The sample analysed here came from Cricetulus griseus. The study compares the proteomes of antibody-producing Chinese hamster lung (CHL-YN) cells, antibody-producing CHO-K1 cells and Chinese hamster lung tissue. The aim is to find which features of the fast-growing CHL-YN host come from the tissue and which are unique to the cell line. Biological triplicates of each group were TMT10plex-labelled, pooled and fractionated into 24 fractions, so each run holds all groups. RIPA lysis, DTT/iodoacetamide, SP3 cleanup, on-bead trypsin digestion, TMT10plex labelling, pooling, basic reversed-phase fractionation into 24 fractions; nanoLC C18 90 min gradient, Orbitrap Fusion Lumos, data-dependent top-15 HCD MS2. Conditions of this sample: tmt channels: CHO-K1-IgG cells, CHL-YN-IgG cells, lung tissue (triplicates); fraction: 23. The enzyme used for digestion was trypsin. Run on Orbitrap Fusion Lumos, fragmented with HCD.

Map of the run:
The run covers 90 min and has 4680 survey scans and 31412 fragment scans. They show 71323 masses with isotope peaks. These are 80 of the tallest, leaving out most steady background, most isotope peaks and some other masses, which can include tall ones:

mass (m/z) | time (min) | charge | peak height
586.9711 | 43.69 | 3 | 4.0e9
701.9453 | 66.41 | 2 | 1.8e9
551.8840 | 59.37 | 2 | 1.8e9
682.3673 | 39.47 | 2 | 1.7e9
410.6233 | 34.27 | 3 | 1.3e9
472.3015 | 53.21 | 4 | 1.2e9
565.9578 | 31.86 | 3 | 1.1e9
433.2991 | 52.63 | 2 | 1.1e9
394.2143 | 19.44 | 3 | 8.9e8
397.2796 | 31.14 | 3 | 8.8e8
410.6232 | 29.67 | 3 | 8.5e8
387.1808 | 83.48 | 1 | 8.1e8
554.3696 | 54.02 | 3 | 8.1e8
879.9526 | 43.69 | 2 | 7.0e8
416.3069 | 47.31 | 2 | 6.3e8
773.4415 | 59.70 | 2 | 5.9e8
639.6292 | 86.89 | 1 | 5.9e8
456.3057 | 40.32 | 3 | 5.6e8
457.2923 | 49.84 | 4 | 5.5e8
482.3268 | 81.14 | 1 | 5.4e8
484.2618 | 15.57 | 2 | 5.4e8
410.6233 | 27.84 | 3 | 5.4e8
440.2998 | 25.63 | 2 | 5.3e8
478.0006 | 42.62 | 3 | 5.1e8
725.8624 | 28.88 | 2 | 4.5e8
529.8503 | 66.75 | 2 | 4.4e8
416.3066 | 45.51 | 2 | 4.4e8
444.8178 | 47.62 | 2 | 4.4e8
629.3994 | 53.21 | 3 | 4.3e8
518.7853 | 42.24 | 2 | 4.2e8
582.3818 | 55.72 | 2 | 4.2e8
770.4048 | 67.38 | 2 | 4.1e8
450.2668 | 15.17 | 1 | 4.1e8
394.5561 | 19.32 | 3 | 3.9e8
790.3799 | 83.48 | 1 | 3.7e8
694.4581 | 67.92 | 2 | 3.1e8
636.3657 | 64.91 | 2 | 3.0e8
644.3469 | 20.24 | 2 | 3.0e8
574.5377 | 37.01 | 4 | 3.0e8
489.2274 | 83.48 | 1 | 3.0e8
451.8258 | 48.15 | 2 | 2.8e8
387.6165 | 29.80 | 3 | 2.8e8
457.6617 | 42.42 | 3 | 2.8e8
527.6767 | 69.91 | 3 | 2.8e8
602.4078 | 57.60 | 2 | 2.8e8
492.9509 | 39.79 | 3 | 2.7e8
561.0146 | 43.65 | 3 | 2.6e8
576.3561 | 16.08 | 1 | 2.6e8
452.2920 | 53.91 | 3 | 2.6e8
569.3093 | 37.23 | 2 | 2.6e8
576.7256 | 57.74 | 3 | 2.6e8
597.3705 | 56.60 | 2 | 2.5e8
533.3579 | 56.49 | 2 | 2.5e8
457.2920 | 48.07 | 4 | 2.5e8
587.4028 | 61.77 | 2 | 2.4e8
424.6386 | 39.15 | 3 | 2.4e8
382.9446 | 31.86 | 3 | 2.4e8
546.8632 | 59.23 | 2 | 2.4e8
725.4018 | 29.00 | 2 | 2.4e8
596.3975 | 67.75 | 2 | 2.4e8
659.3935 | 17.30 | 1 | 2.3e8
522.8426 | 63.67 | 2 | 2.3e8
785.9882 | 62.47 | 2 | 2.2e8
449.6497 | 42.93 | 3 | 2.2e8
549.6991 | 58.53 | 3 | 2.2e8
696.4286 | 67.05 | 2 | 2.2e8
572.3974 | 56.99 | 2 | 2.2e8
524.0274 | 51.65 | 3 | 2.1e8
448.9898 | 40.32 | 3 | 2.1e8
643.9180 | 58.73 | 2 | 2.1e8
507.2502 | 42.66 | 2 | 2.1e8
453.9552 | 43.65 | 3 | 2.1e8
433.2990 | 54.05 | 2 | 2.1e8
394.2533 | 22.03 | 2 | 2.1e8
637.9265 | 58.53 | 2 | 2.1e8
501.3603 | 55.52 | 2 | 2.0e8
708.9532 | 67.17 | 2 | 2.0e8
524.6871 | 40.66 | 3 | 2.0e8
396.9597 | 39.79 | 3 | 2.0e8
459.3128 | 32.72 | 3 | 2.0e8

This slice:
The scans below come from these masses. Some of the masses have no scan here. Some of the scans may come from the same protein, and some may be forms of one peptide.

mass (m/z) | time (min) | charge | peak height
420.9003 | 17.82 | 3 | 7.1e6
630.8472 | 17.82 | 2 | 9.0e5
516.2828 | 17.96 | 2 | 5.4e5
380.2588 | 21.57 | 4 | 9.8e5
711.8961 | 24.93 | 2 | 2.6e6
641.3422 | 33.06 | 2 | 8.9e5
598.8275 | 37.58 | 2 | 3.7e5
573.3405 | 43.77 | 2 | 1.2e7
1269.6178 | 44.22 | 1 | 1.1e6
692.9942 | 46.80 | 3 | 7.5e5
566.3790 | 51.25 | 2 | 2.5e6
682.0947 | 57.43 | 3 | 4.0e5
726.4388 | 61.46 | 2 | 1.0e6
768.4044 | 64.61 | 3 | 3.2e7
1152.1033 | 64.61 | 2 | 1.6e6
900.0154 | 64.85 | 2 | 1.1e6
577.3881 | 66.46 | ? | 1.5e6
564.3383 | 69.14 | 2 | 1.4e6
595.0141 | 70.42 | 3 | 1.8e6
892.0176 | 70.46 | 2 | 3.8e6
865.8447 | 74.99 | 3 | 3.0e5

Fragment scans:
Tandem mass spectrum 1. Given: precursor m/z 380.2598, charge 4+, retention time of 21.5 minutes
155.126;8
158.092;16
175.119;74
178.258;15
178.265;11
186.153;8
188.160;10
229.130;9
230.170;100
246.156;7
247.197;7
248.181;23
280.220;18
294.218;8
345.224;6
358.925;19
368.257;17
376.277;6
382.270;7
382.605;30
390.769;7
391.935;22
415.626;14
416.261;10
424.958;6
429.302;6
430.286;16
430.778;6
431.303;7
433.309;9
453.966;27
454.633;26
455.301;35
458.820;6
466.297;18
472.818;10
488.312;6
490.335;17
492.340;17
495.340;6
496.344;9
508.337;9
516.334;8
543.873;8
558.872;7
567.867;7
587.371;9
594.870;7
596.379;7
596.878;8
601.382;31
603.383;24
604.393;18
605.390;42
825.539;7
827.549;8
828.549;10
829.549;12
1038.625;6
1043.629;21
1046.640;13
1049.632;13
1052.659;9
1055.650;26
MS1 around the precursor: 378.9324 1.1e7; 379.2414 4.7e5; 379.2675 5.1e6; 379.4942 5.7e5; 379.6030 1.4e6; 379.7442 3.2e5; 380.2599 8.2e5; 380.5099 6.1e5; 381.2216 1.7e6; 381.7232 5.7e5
Peak assignments: 175.119 (y1+) | 246.156 (y2+) | 345.224 (y3+) | 416.261 (y4+) | 430.778 (y6++) | 466.297 (y7++) | 294.218 (b1++) | 368.257 (b4+++) | 391.935 (b5+++) | 424.958 (b6+++) | 158.092 (y1-NH3+) | 229.130 (y2-NH3+) | 516.334 (int ASK[TMT6plex]) | 587.371 (int ASK[TMT6plex]A) | 230.170 (whole tag)
Interpretation: [TMT6plex]-K[TMT6plex]ASK[TMT6plex]AVAR
Certainty: 70%
Could also be: none

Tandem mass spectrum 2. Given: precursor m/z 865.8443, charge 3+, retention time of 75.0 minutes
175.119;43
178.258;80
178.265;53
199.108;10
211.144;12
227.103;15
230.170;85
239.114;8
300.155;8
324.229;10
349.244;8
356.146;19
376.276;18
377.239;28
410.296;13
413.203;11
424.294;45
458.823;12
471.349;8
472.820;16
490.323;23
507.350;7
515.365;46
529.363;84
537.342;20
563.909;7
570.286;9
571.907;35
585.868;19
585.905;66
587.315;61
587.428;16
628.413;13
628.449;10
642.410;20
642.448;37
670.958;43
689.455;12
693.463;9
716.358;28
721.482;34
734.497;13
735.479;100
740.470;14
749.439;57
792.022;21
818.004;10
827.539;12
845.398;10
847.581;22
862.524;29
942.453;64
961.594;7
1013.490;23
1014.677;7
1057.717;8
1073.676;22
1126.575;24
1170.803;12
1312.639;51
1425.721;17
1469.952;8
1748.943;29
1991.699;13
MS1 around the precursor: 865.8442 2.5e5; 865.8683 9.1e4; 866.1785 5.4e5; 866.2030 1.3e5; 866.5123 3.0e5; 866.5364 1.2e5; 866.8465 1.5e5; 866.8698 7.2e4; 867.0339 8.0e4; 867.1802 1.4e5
Peak assignments: 175.119 (y1+) | 587.315 (y5+) | 716.358 (y6+) | 845.398 (y7+) | 942.453 (y8+) | 1013.490 (y9+) | 1126.575 (y10+) | 1312.639 (y12+) | 1425.721 (y13+) | 1748.943 (y16+) | 377.239 (b1+) | 490.323 (b2+) | 847.581 (b3+) | 424.294 (b3++) | 472.820 (b4++) | 1057.717 (b5+) | 529.363 (b5++) | 1170.803 (b6+) | 585.905 (b6++) | 642.448 (b7++) | 670.958 (b8++) | 1469.952 (b9+) | 735.479 (b9++) | 792.022 (b10++) | 827.539 (b11++) | 570.286 (y5-NH3+) | 349.244 (a1+) | 199.108 (int PE-CO) | 211.144 (int PL) | 227.103 (int PE) | 300.155 (int IGE) | 324.229 (int PLL) | 356.146 (int PEE) | 413.203 (int PSLD) | 471.349 (int LK[TMT6plex]) | 230.170 (whole tag)
Interpretation: [TMT6plex]-FLK[TMT6plex]PLLIGELAPEEPSLDR
Certainty: 99%
Could also be: none

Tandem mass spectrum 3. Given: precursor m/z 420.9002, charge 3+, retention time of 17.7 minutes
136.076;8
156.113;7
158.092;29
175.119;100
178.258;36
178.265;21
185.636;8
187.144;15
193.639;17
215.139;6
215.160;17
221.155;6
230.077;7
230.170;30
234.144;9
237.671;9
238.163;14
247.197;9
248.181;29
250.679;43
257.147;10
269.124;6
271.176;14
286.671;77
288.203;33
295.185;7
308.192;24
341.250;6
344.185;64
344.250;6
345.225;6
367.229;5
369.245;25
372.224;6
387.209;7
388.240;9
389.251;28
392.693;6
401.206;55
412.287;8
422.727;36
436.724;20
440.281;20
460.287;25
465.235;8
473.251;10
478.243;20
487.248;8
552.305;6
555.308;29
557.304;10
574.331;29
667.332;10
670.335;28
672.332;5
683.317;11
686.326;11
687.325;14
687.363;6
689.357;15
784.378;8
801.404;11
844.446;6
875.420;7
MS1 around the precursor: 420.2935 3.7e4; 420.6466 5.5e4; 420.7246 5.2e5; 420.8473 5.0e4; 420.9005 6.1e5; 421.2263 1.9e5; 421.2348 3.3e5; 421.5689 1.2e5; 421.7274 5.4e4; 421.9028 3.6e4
Peak assignments: 175.119 (y1+) | 288.203 (y2+) | 389.251 (y3+) | 460.287 (y4+) | 574.331 (y5+) | 689.357 (y6+) | 875.420 (y8+) | 193.639 (b1++) | 286.671 (b3++) | 687.363 (b4+) | 344.185 (b4++) | 801.404 (b5+) | 401.206 (b5++) | 436.724 (b6++) | 487.248 (b7++) | 158.092 (y1-NH3+) | 271.176 (y2-NH3+) | 372.224 (y3-NH3+) | 557.304 (y5-NH3+) | 672.332 (y6-NH3+) | 440.281 (b2-NH3+) | 555.308 (b3-NH3+) | 670.335 (b4-NH3+) | 784.378 (b5-NH3+) | 392.693 (b5-NH3++) | 478.243 (b7-H2O++) | 187.144 (int TI-CO) | 215.139 (int TI) | 230.077 (int DN) | 230.170 (whole tag)
Interpretation: [TMT6plex]-RADDNATIR
Certainty: 99%
Could also be: none

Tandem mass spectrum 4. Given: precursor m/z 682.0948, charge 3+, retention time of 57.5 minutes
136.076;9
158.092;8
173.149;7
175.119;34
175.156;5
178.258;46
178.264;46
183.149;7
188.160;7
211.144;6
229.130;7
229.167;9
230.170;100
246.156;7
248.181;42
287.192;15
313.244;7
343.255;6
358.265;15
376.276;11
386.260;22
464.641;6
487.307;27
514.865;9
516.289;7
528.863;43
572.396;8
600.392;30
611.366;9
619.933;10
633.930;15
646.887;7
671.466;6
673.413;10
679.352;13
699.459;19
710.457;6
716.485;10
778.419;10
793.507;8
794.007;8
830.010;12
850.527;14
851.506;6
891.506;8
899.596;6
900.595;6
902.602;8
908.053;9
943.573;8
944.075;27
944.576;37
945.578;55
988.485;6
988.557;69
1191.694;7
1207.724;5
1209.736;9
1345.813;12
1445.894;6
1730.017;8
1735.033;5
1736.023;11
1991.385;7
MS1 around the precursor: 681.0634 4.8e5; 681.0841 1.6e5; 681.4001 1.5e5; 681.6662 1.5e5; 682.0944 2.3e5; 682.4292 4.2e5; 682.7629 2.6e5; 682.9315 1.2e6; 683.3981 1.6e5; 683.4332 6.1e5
Peak assignments: 175.119 (y1+) | 246.156 (y2+) | 516.289 (y5+) | 679.352 (y6+) | 778.419 (y7+) | 891.506 (y8+) | 988.557 (y9+) | 1345.813 (y10+) | 673.413 (y10++) | 830.010 (y13++) | 287.192 (b1+) | 386.260 (b2+) | 487.307 (b3+) | 600.392 (b4+) | 699.459 (b5+) | 528.863 (b6++) | 633.930 (b8++) | 793.507 (b11++) | 850.527 (b12++) | 158.092 (y1-NH3+) | 229.130 (y2-NH3+) | 358.265 (a2+) | 572.396 (a4+) | 671.466 (a5+) | 183.149 (int PI-CO) | 211.144 (int PI) | 136.076 (Imm-Y) | 230.170 (whole tag) | 794.007 (b11++ isotope)
Interpretation: [TMT6plex]-GVTIVK[TMT6plex]PIVYGNVAR
Certainty: 99%
Could also be: none

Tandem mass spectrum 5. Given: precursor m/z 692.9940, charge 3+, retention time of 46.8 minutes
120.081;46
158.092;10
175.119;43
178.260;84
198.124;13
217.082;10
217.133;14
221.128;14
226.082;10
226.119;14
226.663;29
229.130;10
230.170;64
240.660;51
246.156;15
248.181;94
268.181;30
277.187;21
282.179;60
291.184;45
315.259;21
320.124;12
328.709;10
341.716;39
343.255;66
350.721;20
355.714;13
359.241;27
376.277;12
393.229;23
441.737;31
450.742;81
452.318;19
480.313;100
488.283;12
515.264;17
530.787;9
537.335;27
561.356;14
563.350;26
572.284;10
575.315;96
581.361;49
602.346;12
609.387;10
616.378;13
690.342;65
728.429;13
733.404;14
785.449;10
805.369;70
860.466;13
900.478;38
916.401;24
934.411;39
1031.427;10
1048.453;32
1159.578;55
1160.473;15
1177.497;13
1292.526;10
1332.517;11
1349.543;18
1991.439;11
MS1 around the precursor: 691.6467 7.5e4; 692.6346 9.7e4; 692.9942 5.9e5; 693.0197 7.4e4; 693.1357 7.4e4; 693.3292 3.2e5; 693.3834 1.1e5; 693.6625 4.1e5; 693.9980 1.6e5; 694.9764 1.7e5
Peak assignments: 175.119 (y1+) | 246.156 (y2+) | 359.241 (y3+) | 488.283 (y4+) | 575.315 (y5+) | 690.342 (y6+) | 805.369 (y7+) | 934.411 (y8+) | 1048.453 (y9+) | 1177.497 (y10+) | 1292.526 (y11+) | 1349.543 (y12+) | 343.255 (b1+) | 480.313 (b2+) | 240.660 (b2++) | 581.361 (b3+) | 291.184 (b3++) | 728.429 (b4+) | 785.449 (b5+) | 393.229 (b5++) | 900.478 (b6+) | 450.742 (b6++) | 515.264 (b7++) | 572.284 (b8++) | 158.092 (y1-NH3+) | 229.130 (y2-NH3+) | 1031.427 (y9-NH3+) | 1160.473 (y10-NH3+) | 1332.517 (y12-NH3+) | 563.350 (b3-H2O+) | 282.179 (b3-H2O++) | 355.714 (b4-H2O++) | 441.737 (b6-H2O++) | 315.259 (a1+) | 452.318 (a2+) | 217.082 (int SE) | 320.124 (int FGD) | 120.081 (Imm-F) | 230.170 (whole tag)
Interpretation: [TMT6plex]-LHTFGDENEDDSELAR
Certainty: 99%
Could also be: none

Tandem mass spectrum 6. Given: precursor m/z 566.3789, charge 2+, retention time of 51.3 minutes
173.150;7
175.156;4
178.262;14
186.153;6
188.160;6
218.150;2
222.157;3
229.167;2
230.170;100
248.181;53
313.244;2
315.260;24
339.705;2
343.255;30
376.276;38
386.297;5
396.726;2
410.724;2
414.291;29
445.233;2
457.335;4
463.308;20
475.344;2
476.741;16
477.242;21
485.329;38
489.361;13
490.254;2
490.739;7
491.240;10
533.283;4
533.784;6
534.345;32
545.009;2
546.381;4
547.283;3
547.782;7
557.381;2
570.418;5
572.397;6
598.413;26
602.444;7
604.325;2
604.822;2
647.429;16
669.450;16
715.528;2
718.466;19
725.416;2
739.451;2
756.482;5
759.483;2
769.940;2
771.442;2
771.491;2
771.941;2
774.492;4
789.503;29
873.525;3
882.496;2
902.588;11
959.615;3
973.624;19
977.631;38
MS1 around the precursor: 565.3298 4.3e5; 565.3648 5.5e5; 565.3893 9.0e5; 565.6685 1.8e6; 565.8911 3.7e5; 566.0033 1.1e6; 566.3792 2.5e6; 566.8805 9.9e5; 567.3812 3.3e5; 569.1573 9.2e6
Peak assignments: 376.276 (y1+) | 463.308 (y2+) | 534.345 (y3+) | 647.429 (y4+) | 718.466 (y5+) | 789.503 (y6+) | 343.255 (b1+) | 414.291 (b2+) | 485.329 (b3+) | 598.413 (b4+) | 669.450 (b5+) | 756.482 (b6+) | 771.491 (y6-H2O+) | 315.260 (a1+) | 386.297 (a2+) | 457.335 (a3+) | 570.418 (a4+) | 230.170 (whole tag)
Interpretation: [TMT6plex]-LAAIASK[TMT6plex]
Certainty: 99%
Could also be: none

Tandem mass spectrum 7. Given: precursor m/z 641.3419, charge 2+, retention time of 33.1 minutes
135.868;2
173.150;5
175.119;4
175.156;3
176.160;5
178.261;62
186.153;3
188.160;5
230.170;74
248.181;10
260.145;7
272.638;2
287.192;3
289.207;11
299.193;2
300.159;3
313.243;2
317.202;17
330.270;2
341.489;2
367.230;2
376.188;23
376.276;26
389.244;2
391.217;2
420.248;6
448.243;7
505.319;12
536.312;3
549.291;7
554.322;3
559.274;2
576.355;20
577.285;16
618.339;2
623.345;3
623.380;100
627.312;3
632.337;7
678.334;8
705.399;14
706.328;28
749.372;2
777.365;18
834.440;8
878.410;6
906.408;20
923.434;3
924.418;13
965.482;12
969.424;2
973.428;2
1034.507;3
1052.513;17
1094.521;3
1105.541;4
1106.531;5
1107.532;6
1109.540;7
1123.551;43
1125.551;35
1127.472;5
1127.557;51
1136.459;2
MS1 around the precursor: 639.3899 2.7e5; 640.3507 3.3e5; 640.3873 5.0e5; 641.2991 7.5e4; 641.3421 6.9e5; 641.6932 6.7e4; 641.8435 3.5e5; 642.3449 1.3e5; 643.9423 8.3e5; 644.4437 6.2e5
Peak assignments: 376.276 (y1+) | 505.319 (y2+) | 576.355 (y3+) | 705.399 (y4+) | 834.440 (y5+) | 965.482 (y6+) | 317.202 (b1+) | 448.243 (b2+) | 577.285 (b3+) | 706.328 (b4+) | 777.365 (b5+) | 906.408 (b6+) | 559.274 (b3-H2O+) | 289.207 (a1+) | 420.248 (a2+) | 549.291 (a3+) | 678.334 (a4+) | 749.372 (a5+) | 878.410 (a6+) | 632.337 (precursor-H2O++) | 230.170 (whole tag)
Interpretation: [TMT6plex]-SMEEAEK[TMT6plex]
Certainty: 99%
Could also be: none

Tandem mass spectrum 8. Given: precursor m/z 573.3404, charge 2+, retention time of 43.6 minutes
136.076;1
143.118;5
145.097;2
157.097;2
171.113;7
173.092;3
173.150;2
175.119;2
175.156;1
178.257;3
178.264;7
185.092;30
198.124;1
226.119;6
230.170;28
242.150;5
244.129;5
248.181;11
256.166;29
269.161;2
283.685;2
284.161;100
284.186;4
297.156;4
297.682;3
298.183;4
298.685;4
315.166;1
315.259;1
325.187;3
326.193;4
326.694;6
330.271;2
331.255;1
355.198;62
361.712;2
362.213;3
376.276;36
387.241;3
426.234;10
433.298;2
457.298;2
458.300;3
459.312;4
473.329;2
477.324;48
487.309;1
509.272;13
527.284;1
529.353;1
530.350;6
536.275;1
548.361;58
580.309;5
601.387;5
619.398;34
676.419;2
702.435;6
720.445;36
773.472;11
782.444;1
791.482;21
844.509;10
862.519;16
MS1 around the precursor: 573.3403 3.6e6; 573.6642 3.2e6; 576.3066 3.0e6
Peak assignments: 376.276 (y1+) | 477.324 (y2+) | 548.361 (y3+) | 619.398 (y4+) | 720.445 (y5+) | 791.482 (y6+) | 862.519 (y7+) | 185.092 (b2+) | 284.161 (b3+) | 355.198 (b4+) | 426.234 (b5+) | 527.284 (b6+) | 459.312 (y2-H2O+) | 530.350 (y3-H2O+) | 601.387 (y4-H2O+) | 702.435 (y5-H2O+) | 773.472 (y6-H2O+) | 387.241 (y6-H2O++) | 844.509 (y7-H2O+) | 509.272 (b6-H2O+) | 580.309 (b7-H2O+) | 157.097 (a2+) | 256.166 (a3+) | 143.118 (int AV-CO) | 145.097 (int AT-CO) | 171.113 (int AV) | 173.092 (int AT) | 226.119 (int AAT-H2O) | 242.150 (int AVA) | 244.129 (int AAT) | 315.166 (int AATA) | 230.170 (whole tag)
Interpretation: [Acetyl]-AAVAATAATK[TMT6plex]
Certainty: 99%
Could also be: none

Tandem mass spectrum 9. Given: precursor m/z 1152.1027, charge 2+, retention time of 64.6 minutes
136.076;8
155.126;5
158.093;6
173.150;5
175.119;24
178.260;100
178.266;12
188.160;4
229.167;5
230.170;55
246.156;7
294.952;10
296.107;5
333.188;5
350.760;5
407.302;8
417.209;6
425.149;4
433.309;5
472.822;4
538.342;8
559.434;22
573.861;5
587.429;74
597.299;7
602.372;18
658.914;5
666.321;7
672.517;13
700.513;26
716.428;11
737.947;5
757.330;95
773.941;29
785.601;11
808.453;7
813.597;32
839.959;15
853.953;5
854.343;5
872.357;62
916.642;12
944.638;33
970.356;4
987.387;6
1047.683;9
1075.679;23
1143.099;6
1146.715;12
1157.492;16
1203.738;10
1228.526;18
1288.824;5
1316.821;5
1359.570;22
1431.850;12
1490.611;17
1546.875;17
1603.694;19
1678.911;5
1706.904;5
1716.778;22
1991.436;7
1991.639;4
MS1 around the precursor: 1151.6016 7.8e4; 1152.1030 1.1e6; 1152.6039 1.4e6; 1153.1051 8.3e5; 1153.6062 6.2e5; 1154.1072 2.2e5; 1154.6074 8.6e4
Peak assignments: 175.119 (y1+) | 246.156 (y2+) | 333.188 (y3+) | 597.299 (y5+) | 757.330 (y6+) | 872.357 (y7+) | 987.387 (y8+) | 1157.492 (y10+) | 1228.526 (y11+) | 1359.570 (y12+) | 1490.611 (y13+) | 1603.694 (y14+) | 1716.778 (y15+) | 587.429 (b1+) | 700.513 (b2+) | 813.597 (b3+) | 944.638 (b4+) | 1075.679 (b5+) | 1146.715 (b6+) | 1203.738 (b7+) | 1316.821 (b8+) | 658.914 (b8++) | 1431.850 (b9+) | 716.428 (b9++) | 1546.875 (b10+) | 773.941 (b10++) | 1706.904 (b11+) | 853.953 (b11++) | 158.093 (y1-NH3+) | 417.209 (y4-NH3+) | 854.343 (y7-H2O+) | 970.356 (y8-NH3+) | 559.434 (a1+) | 672.517 (a2+) | 785.601 (a3+) | 916.642 (a4+) | 1047.683 (a5+) | 1288.824 (a8+) | 1678.911 (a11+) | 1143.099 (precursor-H2O++) | 425.149 (int C[Carbamidomethyl]YT) | 136.076 (Imm-Y) | 230.170 (whole tag)
Interpretation: [TMT6plex]-K[TMT6plex]LLMMAGIDDC[Carbamidomethyl]YTSAR
Certainty: 99%
Could also be: none

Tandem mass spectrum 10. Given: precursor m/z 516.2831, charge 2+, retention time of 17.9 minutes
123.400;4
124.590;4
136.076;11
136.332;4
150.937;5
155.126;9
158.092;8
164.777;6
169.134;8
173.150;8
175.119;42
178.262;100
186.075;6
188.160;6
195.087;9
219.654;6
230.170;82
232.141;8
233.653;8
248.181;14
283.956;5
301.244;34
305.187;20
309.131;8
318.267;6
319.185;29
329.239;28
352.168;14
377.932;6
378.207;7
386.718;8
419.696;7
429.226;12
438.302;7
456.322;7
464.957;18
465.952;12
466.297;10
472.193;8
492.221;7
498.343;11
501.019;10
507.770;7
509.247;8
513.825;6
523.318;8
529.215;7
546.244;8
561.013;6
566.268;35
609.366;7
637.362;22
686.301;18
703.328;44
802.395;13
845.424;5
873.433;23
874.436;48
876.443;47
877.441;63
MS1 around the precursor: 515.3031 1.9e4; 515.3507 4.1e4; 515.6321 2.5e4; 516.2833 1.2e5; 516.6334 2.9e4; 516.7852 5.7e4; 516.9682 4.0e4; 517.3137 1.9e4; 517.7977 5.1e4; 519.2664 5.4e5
Peak assignments: 175.119 (y1+) | 232.141 (y2+) | 509.247 (y4+) | 566.268 (y5+) | 703.328 (y6+) | 352.168 (y6++) | 329.239 (b1+) | 466.297 (b2+) | 523.318 (b3+) | 637.362 (b4+) | 319.185 (b4++) | 429.226 (b6++) | 158.092 (y1-NH3+) | 492.221 (y4-NH3+) | 686.301 (y6-NH3+) | 301.244 (a1+) | 438.302 (a2+) | 609.366 (a4+) | 507.770 (precursor-NH3++) | 309.131 (int HGN) | 472.193 (int HGNY) | 136.076 (Imm-Y) | 230.170 (whole tag)
Interpretation: [TMT6plex]-VHGNYGR
Certainty: 99%
Could also be: none

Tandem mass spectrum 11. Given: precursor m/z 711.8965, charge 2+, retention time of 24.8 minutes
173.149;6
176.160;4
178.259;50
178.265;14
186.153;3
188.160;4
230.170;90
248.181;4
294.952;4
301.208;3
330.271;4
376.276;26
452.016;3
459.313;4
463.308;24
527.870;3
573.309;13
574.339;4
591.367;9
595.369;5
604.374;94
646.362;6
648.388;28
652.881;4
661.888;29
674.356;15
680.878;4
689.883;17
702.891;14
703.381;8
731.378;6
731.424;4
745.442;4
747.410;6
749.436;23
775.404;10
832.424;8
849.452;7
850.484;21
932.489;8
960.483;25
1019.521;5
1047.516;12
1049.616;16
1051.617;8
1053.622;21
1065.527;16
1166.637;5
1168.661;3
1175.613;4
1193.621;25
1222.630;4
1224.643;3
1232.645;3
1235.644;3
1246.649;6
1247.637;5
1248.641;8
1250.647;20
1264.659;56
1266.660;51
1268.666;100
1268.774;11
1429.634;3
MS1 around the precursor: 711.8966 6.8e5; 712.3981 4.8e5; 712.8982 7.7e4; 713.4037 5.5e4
Peak assignments: 376.276 (y1+) | 463.308 (y2+) | 591.367 (y3+) | 648.388 (y4+) | 749.436 (y5+) | 850.484 (y6+) | 573.309 (b2+) | 674.356 (b3+) | 775.404 (b4+) | 832.424 (b5+) | 960.483 (b6+) | 1047.516 (b7+) | 574.339 (y3-NH3+) | 731.424 (y5-H2O+) | 646.362 (a3+) | 747.410 (a4+) | 932.489 (a6+) | 1019.521 (a7+) | 702.891 (precursor-H2O++) | 703.381 (precursor-NH3++) | 230.170 (whole tag)
Interpretation: [TMT6plex]-DK[Succinyl]TTGQSK[TMT6plex]
Certainty: 90%
Could also be: none

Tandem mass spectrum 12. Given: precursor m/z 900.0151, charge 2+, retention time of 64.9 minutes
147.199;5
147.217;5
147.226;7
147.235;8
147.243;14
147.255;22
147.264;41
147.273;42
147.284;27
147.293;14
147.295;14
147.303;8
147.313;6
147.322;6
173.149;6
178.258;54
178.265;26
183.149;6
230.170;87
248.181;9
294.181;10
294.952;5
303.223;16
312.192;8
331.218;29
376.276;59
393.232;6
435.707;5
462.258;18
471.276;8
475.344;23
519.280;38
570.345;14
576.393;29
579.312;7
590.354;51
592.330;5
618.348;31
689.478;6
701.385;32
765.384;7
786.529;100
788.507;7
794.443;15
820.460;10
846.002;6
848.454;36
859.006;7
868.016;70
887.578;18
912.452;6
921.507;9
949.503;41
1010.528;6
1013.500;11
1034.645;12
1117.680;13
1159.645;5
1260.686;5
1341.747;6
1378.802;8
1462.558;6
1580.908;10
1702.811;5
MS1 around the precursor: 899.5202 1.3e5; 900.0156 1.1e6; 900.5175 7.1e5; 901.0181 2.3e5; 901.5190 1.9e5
Peak assignments: 376.276 (y1+) | 475.344 (y2+) | 576.393 (y3+) | 689.478 (y4+) | 786.529 (y5+) | 887.578 (y6+) | 1034.645 (y7+) | 331.218 (b1+) | 462.258 (b2+) | 519.280 (b3+) | 618.348 (b4+) | 765.384 (b5+) | 912.452 (b6+) | 1013.500 (b7+) | 1117.680 (y8-CH4SO+) | 701.385 (b5-CH4SO+) | 848.454 (b6-CH4SO+) | 949.503 (b7-CH4SO+) | 1159.645 (b9-CH4SO+) | 1260.686 (b10-CH4SO+) | 303.223 (a1+) | 590.354 (a4+) | 868.016 (precursor-CH4SO++) | 294.181 (int TPL-H2O) | 312.192 (int TPL) | 230.170 (whole tag)
Interpretation: [TMT6plex]-TMGVM[Oxidation]FTPLTVK[TMT6plex]
Certainty: 99%
Could also be: none

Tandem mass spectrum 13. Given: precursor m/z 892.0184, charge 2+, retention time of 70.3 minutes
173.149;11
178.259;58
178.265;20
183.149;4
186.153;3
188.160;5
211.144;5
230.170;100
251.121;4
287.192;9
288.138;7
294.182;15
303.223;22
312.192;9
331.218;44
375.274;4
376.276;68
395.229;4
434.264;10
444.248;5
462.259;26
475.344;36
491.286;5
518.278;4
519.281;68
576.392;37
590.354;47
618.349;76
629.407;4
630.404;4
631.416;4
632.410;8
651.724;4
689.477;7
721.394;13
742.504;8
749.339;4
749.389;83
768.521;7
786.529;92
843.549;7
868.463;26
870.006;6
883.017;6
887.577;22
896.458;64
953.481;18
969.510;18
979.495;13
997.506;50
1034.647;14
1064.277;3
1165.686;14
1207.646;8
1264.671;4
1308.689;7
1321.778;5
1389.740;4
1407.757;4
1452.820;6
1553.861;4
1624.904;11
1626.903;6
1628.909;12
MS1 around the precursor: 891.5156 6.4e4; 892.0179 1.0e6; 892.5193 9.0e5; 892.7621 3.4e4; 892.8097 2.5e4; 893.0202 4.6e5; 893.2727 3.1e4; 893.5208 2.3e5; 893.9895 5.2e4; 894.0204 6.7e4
Compared with scan 12, the neutral mass is about 15.99 Da lighter. Shared peaks include scan 12's b4+, y1+, y2+, y3+, y4+, y5+, y6+ and y7+. Shifted by that mass: that scan's b5+ to 749.389, b6+ to 896.458, b7+ to 997.506.
Peak assignments: 376.276 (y1+) | 475.344 (y2+) | 576.392 (y3+) | 689.477 (y4+) | 786.529 (y5+) | 887.577 (y6+) | 1034.647 (y7+) | 1165.686 (y8+) | 1321.778 (y10+) | 1452.820 (y11+) | 331.218 (b1+) | 462.259 (b2+) | 519.281 (b3+) | 618.349 (b4+) | 749.389 (b5+) | 896.458 (b6+) | 997.506 (b7+) | 1207.646 (b9+) | 1308.689 (b10+) | 1407.757 (b11+) | 768.521 (y5-H2O+) | 444.248 (b2-H2O+) | 979.495 (b7-H2O+) | 1389.740 (b11-H2O+) | 303.223 (a1+) | 434.264 (a2+) | 491.286 (a3+) | 590.354 (a4+) | 721.394 (a5+) | 868.463 (a6+) | 969.510 (a7+) | 883.017 (precursor-H2O++) | 183.149 (int PL-CO) | 211.144 (int PL) | 288.138 (int MGV) | 294.182 (int TPL-H2O) | 312.192 (int TPL) | 230.170 (whole tag)
Interpretation: [TMT6plex]-TMGVMFTPLTVK[TMT6plex]
Certainty: 99%
Could also be: none

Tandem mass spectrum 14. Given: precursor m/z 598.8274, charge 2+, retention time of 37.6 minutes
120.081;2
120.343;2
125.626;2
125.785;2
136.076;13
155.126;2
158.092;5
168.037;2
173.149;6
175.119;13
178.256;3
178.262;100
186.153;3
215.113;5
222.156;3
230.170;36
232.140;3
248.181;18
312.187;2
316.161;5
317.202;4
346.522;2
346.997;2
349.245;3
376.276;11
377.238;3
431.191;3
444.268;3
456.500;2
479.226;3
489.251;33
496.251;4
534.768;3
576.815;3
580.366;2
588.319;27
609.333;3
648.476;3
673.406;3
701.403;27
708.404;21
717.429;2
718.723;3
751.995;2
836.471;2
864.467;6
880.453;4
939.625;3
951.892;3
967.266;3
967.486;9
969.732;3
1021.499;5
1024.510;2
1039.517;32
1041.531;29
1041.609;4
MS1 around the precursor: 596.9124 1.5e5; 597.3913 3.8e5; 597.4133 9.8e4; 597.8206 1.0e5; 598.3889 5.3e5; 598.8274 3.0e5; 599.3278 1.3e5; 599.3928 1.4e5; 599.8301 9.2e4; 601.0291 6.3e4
Peak assignments: 175.119 (y1+) | 232.140 (y2+) | 496.251 (y4+) | 609.333 (y5+) | 708.404 (y6+) | 880.453 (y8+) | 317.202 (b1+) | 489.251 (b3+) | 588.319 (b4+) | 701.403 (b5+) | 864.467 (b6+) | 158.092 (y1-NH3+) | 215.113 (y2-NH3+) | 316.161 (y3-NH3+) | 479.226 (y4-NH3+) | 673.406 (a5+) | 836.471 (a6+) | 136.076 (Imm-Y) | 230.170 (whole tag)
Interpretation: [TMT6plex]-SGDVIYTGR
Certainty: 99%
Could also be: none

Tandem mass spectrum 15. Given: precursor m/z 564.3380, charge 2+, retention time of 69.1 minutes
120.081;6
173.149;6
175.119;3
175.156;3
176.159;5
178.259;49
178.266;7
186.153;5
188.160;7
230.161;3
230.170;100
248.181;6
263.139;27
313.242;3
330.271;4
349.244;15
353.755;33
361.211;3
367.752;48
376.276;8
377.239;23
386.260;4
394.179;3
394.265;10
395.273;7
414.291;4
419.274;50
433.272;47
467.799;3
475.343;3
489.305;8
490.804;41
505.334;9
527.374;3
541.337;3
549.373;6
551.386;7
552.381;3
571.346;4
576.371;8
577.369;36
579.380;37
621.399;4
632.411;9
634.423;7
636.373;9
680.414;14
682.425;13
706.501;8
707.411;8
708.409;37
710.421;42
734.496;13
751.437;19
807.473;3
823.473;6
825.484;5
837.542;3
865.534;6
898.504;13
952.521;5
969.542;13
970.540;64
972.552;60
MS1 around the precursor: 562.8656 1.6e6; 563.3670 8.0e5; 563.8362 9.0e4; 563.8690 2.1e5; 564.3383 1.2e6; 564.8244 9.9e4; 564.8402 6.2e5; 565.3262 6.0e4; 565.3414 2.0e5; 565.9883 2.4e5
Peak assignments: no ion series assigned
Interpretation: unidentified

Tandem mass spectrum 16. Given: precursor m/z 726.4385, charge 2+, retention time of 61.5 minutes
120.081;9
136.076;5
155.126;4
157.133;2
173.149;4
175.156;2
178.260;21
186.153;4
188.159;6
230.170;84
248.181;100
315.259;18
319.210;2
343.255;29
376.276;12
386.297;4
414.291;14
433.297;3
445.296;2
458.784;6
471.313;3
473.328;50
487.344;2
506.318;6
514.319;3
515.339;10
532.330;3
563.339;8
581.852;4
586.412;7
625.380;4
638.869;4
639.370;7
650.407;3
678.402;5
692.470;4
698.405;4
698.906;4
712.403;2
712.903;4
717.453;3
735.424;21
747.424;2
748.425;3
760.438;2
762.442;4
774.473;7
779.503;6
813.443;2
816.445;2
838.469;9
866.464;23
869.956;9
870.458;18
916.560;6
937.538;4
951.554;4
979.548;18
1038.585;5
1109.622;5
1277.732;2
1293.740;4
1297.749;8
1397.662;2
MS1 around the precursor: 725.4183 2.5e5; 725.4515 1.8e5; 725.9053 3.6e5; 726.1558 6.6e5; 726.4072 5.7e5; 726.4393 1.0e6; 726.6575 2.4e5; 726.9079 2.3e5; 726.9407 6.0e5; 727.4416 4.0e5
Peak assignments: 376.276 (y1+) | 473.328 (y2+) | 586.412 (y3+) | 717.453 (y4+) | 774.473 (y5+) | 937.538 (y6+) | 1038.585 (y7+) | 1109.622 (y8+) | 343.255 (b1+) | 414.291 (b2+) | 515.339 (b3+) | 678.402 (b4+) | 735.424 (b5+) | 866.464 (b6+) | 979.548 (b7+) | 315.259 (a1+) | 386.297 (a2+) | 487.344 (a3+) | 650.407 (a4+) | 838.469 (a6+) | 951.554 (a7+) | 136.076 (Imm-Y) | 230.170 (whole tag)
Interpretation: [TMT6plex]-LATYGMLPK[TMT6plex]
Certainty: 99%
Could also be: none

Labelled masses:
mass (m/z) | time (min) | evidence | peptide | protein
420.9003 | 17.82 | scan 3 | [TMT6plex]-RADDNATIR | Eif3g
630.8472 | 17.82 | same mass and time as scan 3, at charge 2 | [TMT6plex]-RADDNATIR | Eif3g
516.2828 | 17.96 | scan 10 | [TMT6plex]-VHGNYGR | Oxysterol-binding protein (G3GSN1)
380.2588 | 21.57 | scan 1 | [TMT6plex]-K[TMT6plex]ASK[TMT6plex]AVAR (uncertain) | Eif3g, if the peptide is right
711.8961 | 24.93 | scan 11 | [TMT6plex]-DK[Succinyl]TTGQSK[TMT6plex] | Eif3g
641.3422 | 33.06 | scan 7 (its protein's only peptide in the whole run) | [TMT6plex]-SMEEAEK[TMT6plex] | Tacc3 (rests on one peptide)
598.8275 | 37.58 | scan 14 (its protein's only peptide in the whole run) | [TMT6plex]-SGDVIYTGR | Enhancer trap locus 4 (A0A8C2MN33) (rests on one peptide)
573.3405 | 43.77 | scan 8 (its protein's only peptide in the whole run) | [Acetyl]-AAVAATAATK[TMT6plex] | Hacd2 (rests on one peptide)
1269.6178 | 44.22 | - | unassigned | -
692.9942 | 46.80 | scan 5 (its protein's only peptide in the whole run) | [TMT6plex]-LHTFGDENEDDSELAR | Ntn1 (rests on one peptide)
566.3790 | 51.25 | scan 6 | [TMT6plex]-LAAIASK[TMT6plex] | Mrpl13
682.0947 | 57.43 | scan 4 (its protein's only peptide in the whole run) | [TMT6plex]-GVTIVK[TMT6plex]PIVYGNVAR | YEATS domain-containing protein 4 (A0A9J7J4J1) (rests on one peptide)
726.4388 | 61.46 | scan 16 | [TMT6plex]-LATYGMLPK[TMT6plex] | Mrpl13
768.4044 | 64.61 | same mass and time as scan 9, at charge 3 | [TMT6plex]-K[TMT6plex]LLMMAGIDDC[Carbamidomethyl]YTSAR | RPS2
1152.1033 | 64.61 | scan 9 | [TMT6plex]-K[TMT6plex]LLMMAGIDDC[Carbamidomethyl]YTSAR | RPS2
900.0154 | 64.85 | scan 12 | [TMT6plex]-TMGVM[Oxidation]FTPLTVK[TMT6plex] | Eif3f
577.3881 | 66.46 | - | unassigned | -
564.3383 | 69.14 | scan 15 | unassigned | -
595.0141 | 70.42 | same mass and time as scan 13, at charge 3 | [TMT6plex]-TMGVMFTPLTVK[TMT6plex] | Eif3f
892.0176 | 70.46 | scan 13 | [TMT6plex]-TMGVMFTPLTVK[TMT6plex] | Eif3f
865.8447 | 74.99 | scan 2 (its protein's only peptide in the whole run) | [TMT6plex]-FLK[TMT6plex]PLLIGELAPEEPSLDR | Acyl-CoA 6-desaturase (G3IEF5) (rests on one peptide)

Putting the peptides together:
- Scans 3 and 11: 2 peptides of Eukaryotic translation initiation factor 3 subunit G (Eif3g, G3H6E1). These scans cover residues 234-242 and 273-280 of its 320 residues. Scan 1 may belong here too.
- Scans 6 and 16: 2 peptides of Large ribosomal subunit protein uL13m (Mrpl13, A0A8C2MFF2). These scans cover residues 31-37 and 106-114 of its 178 residues.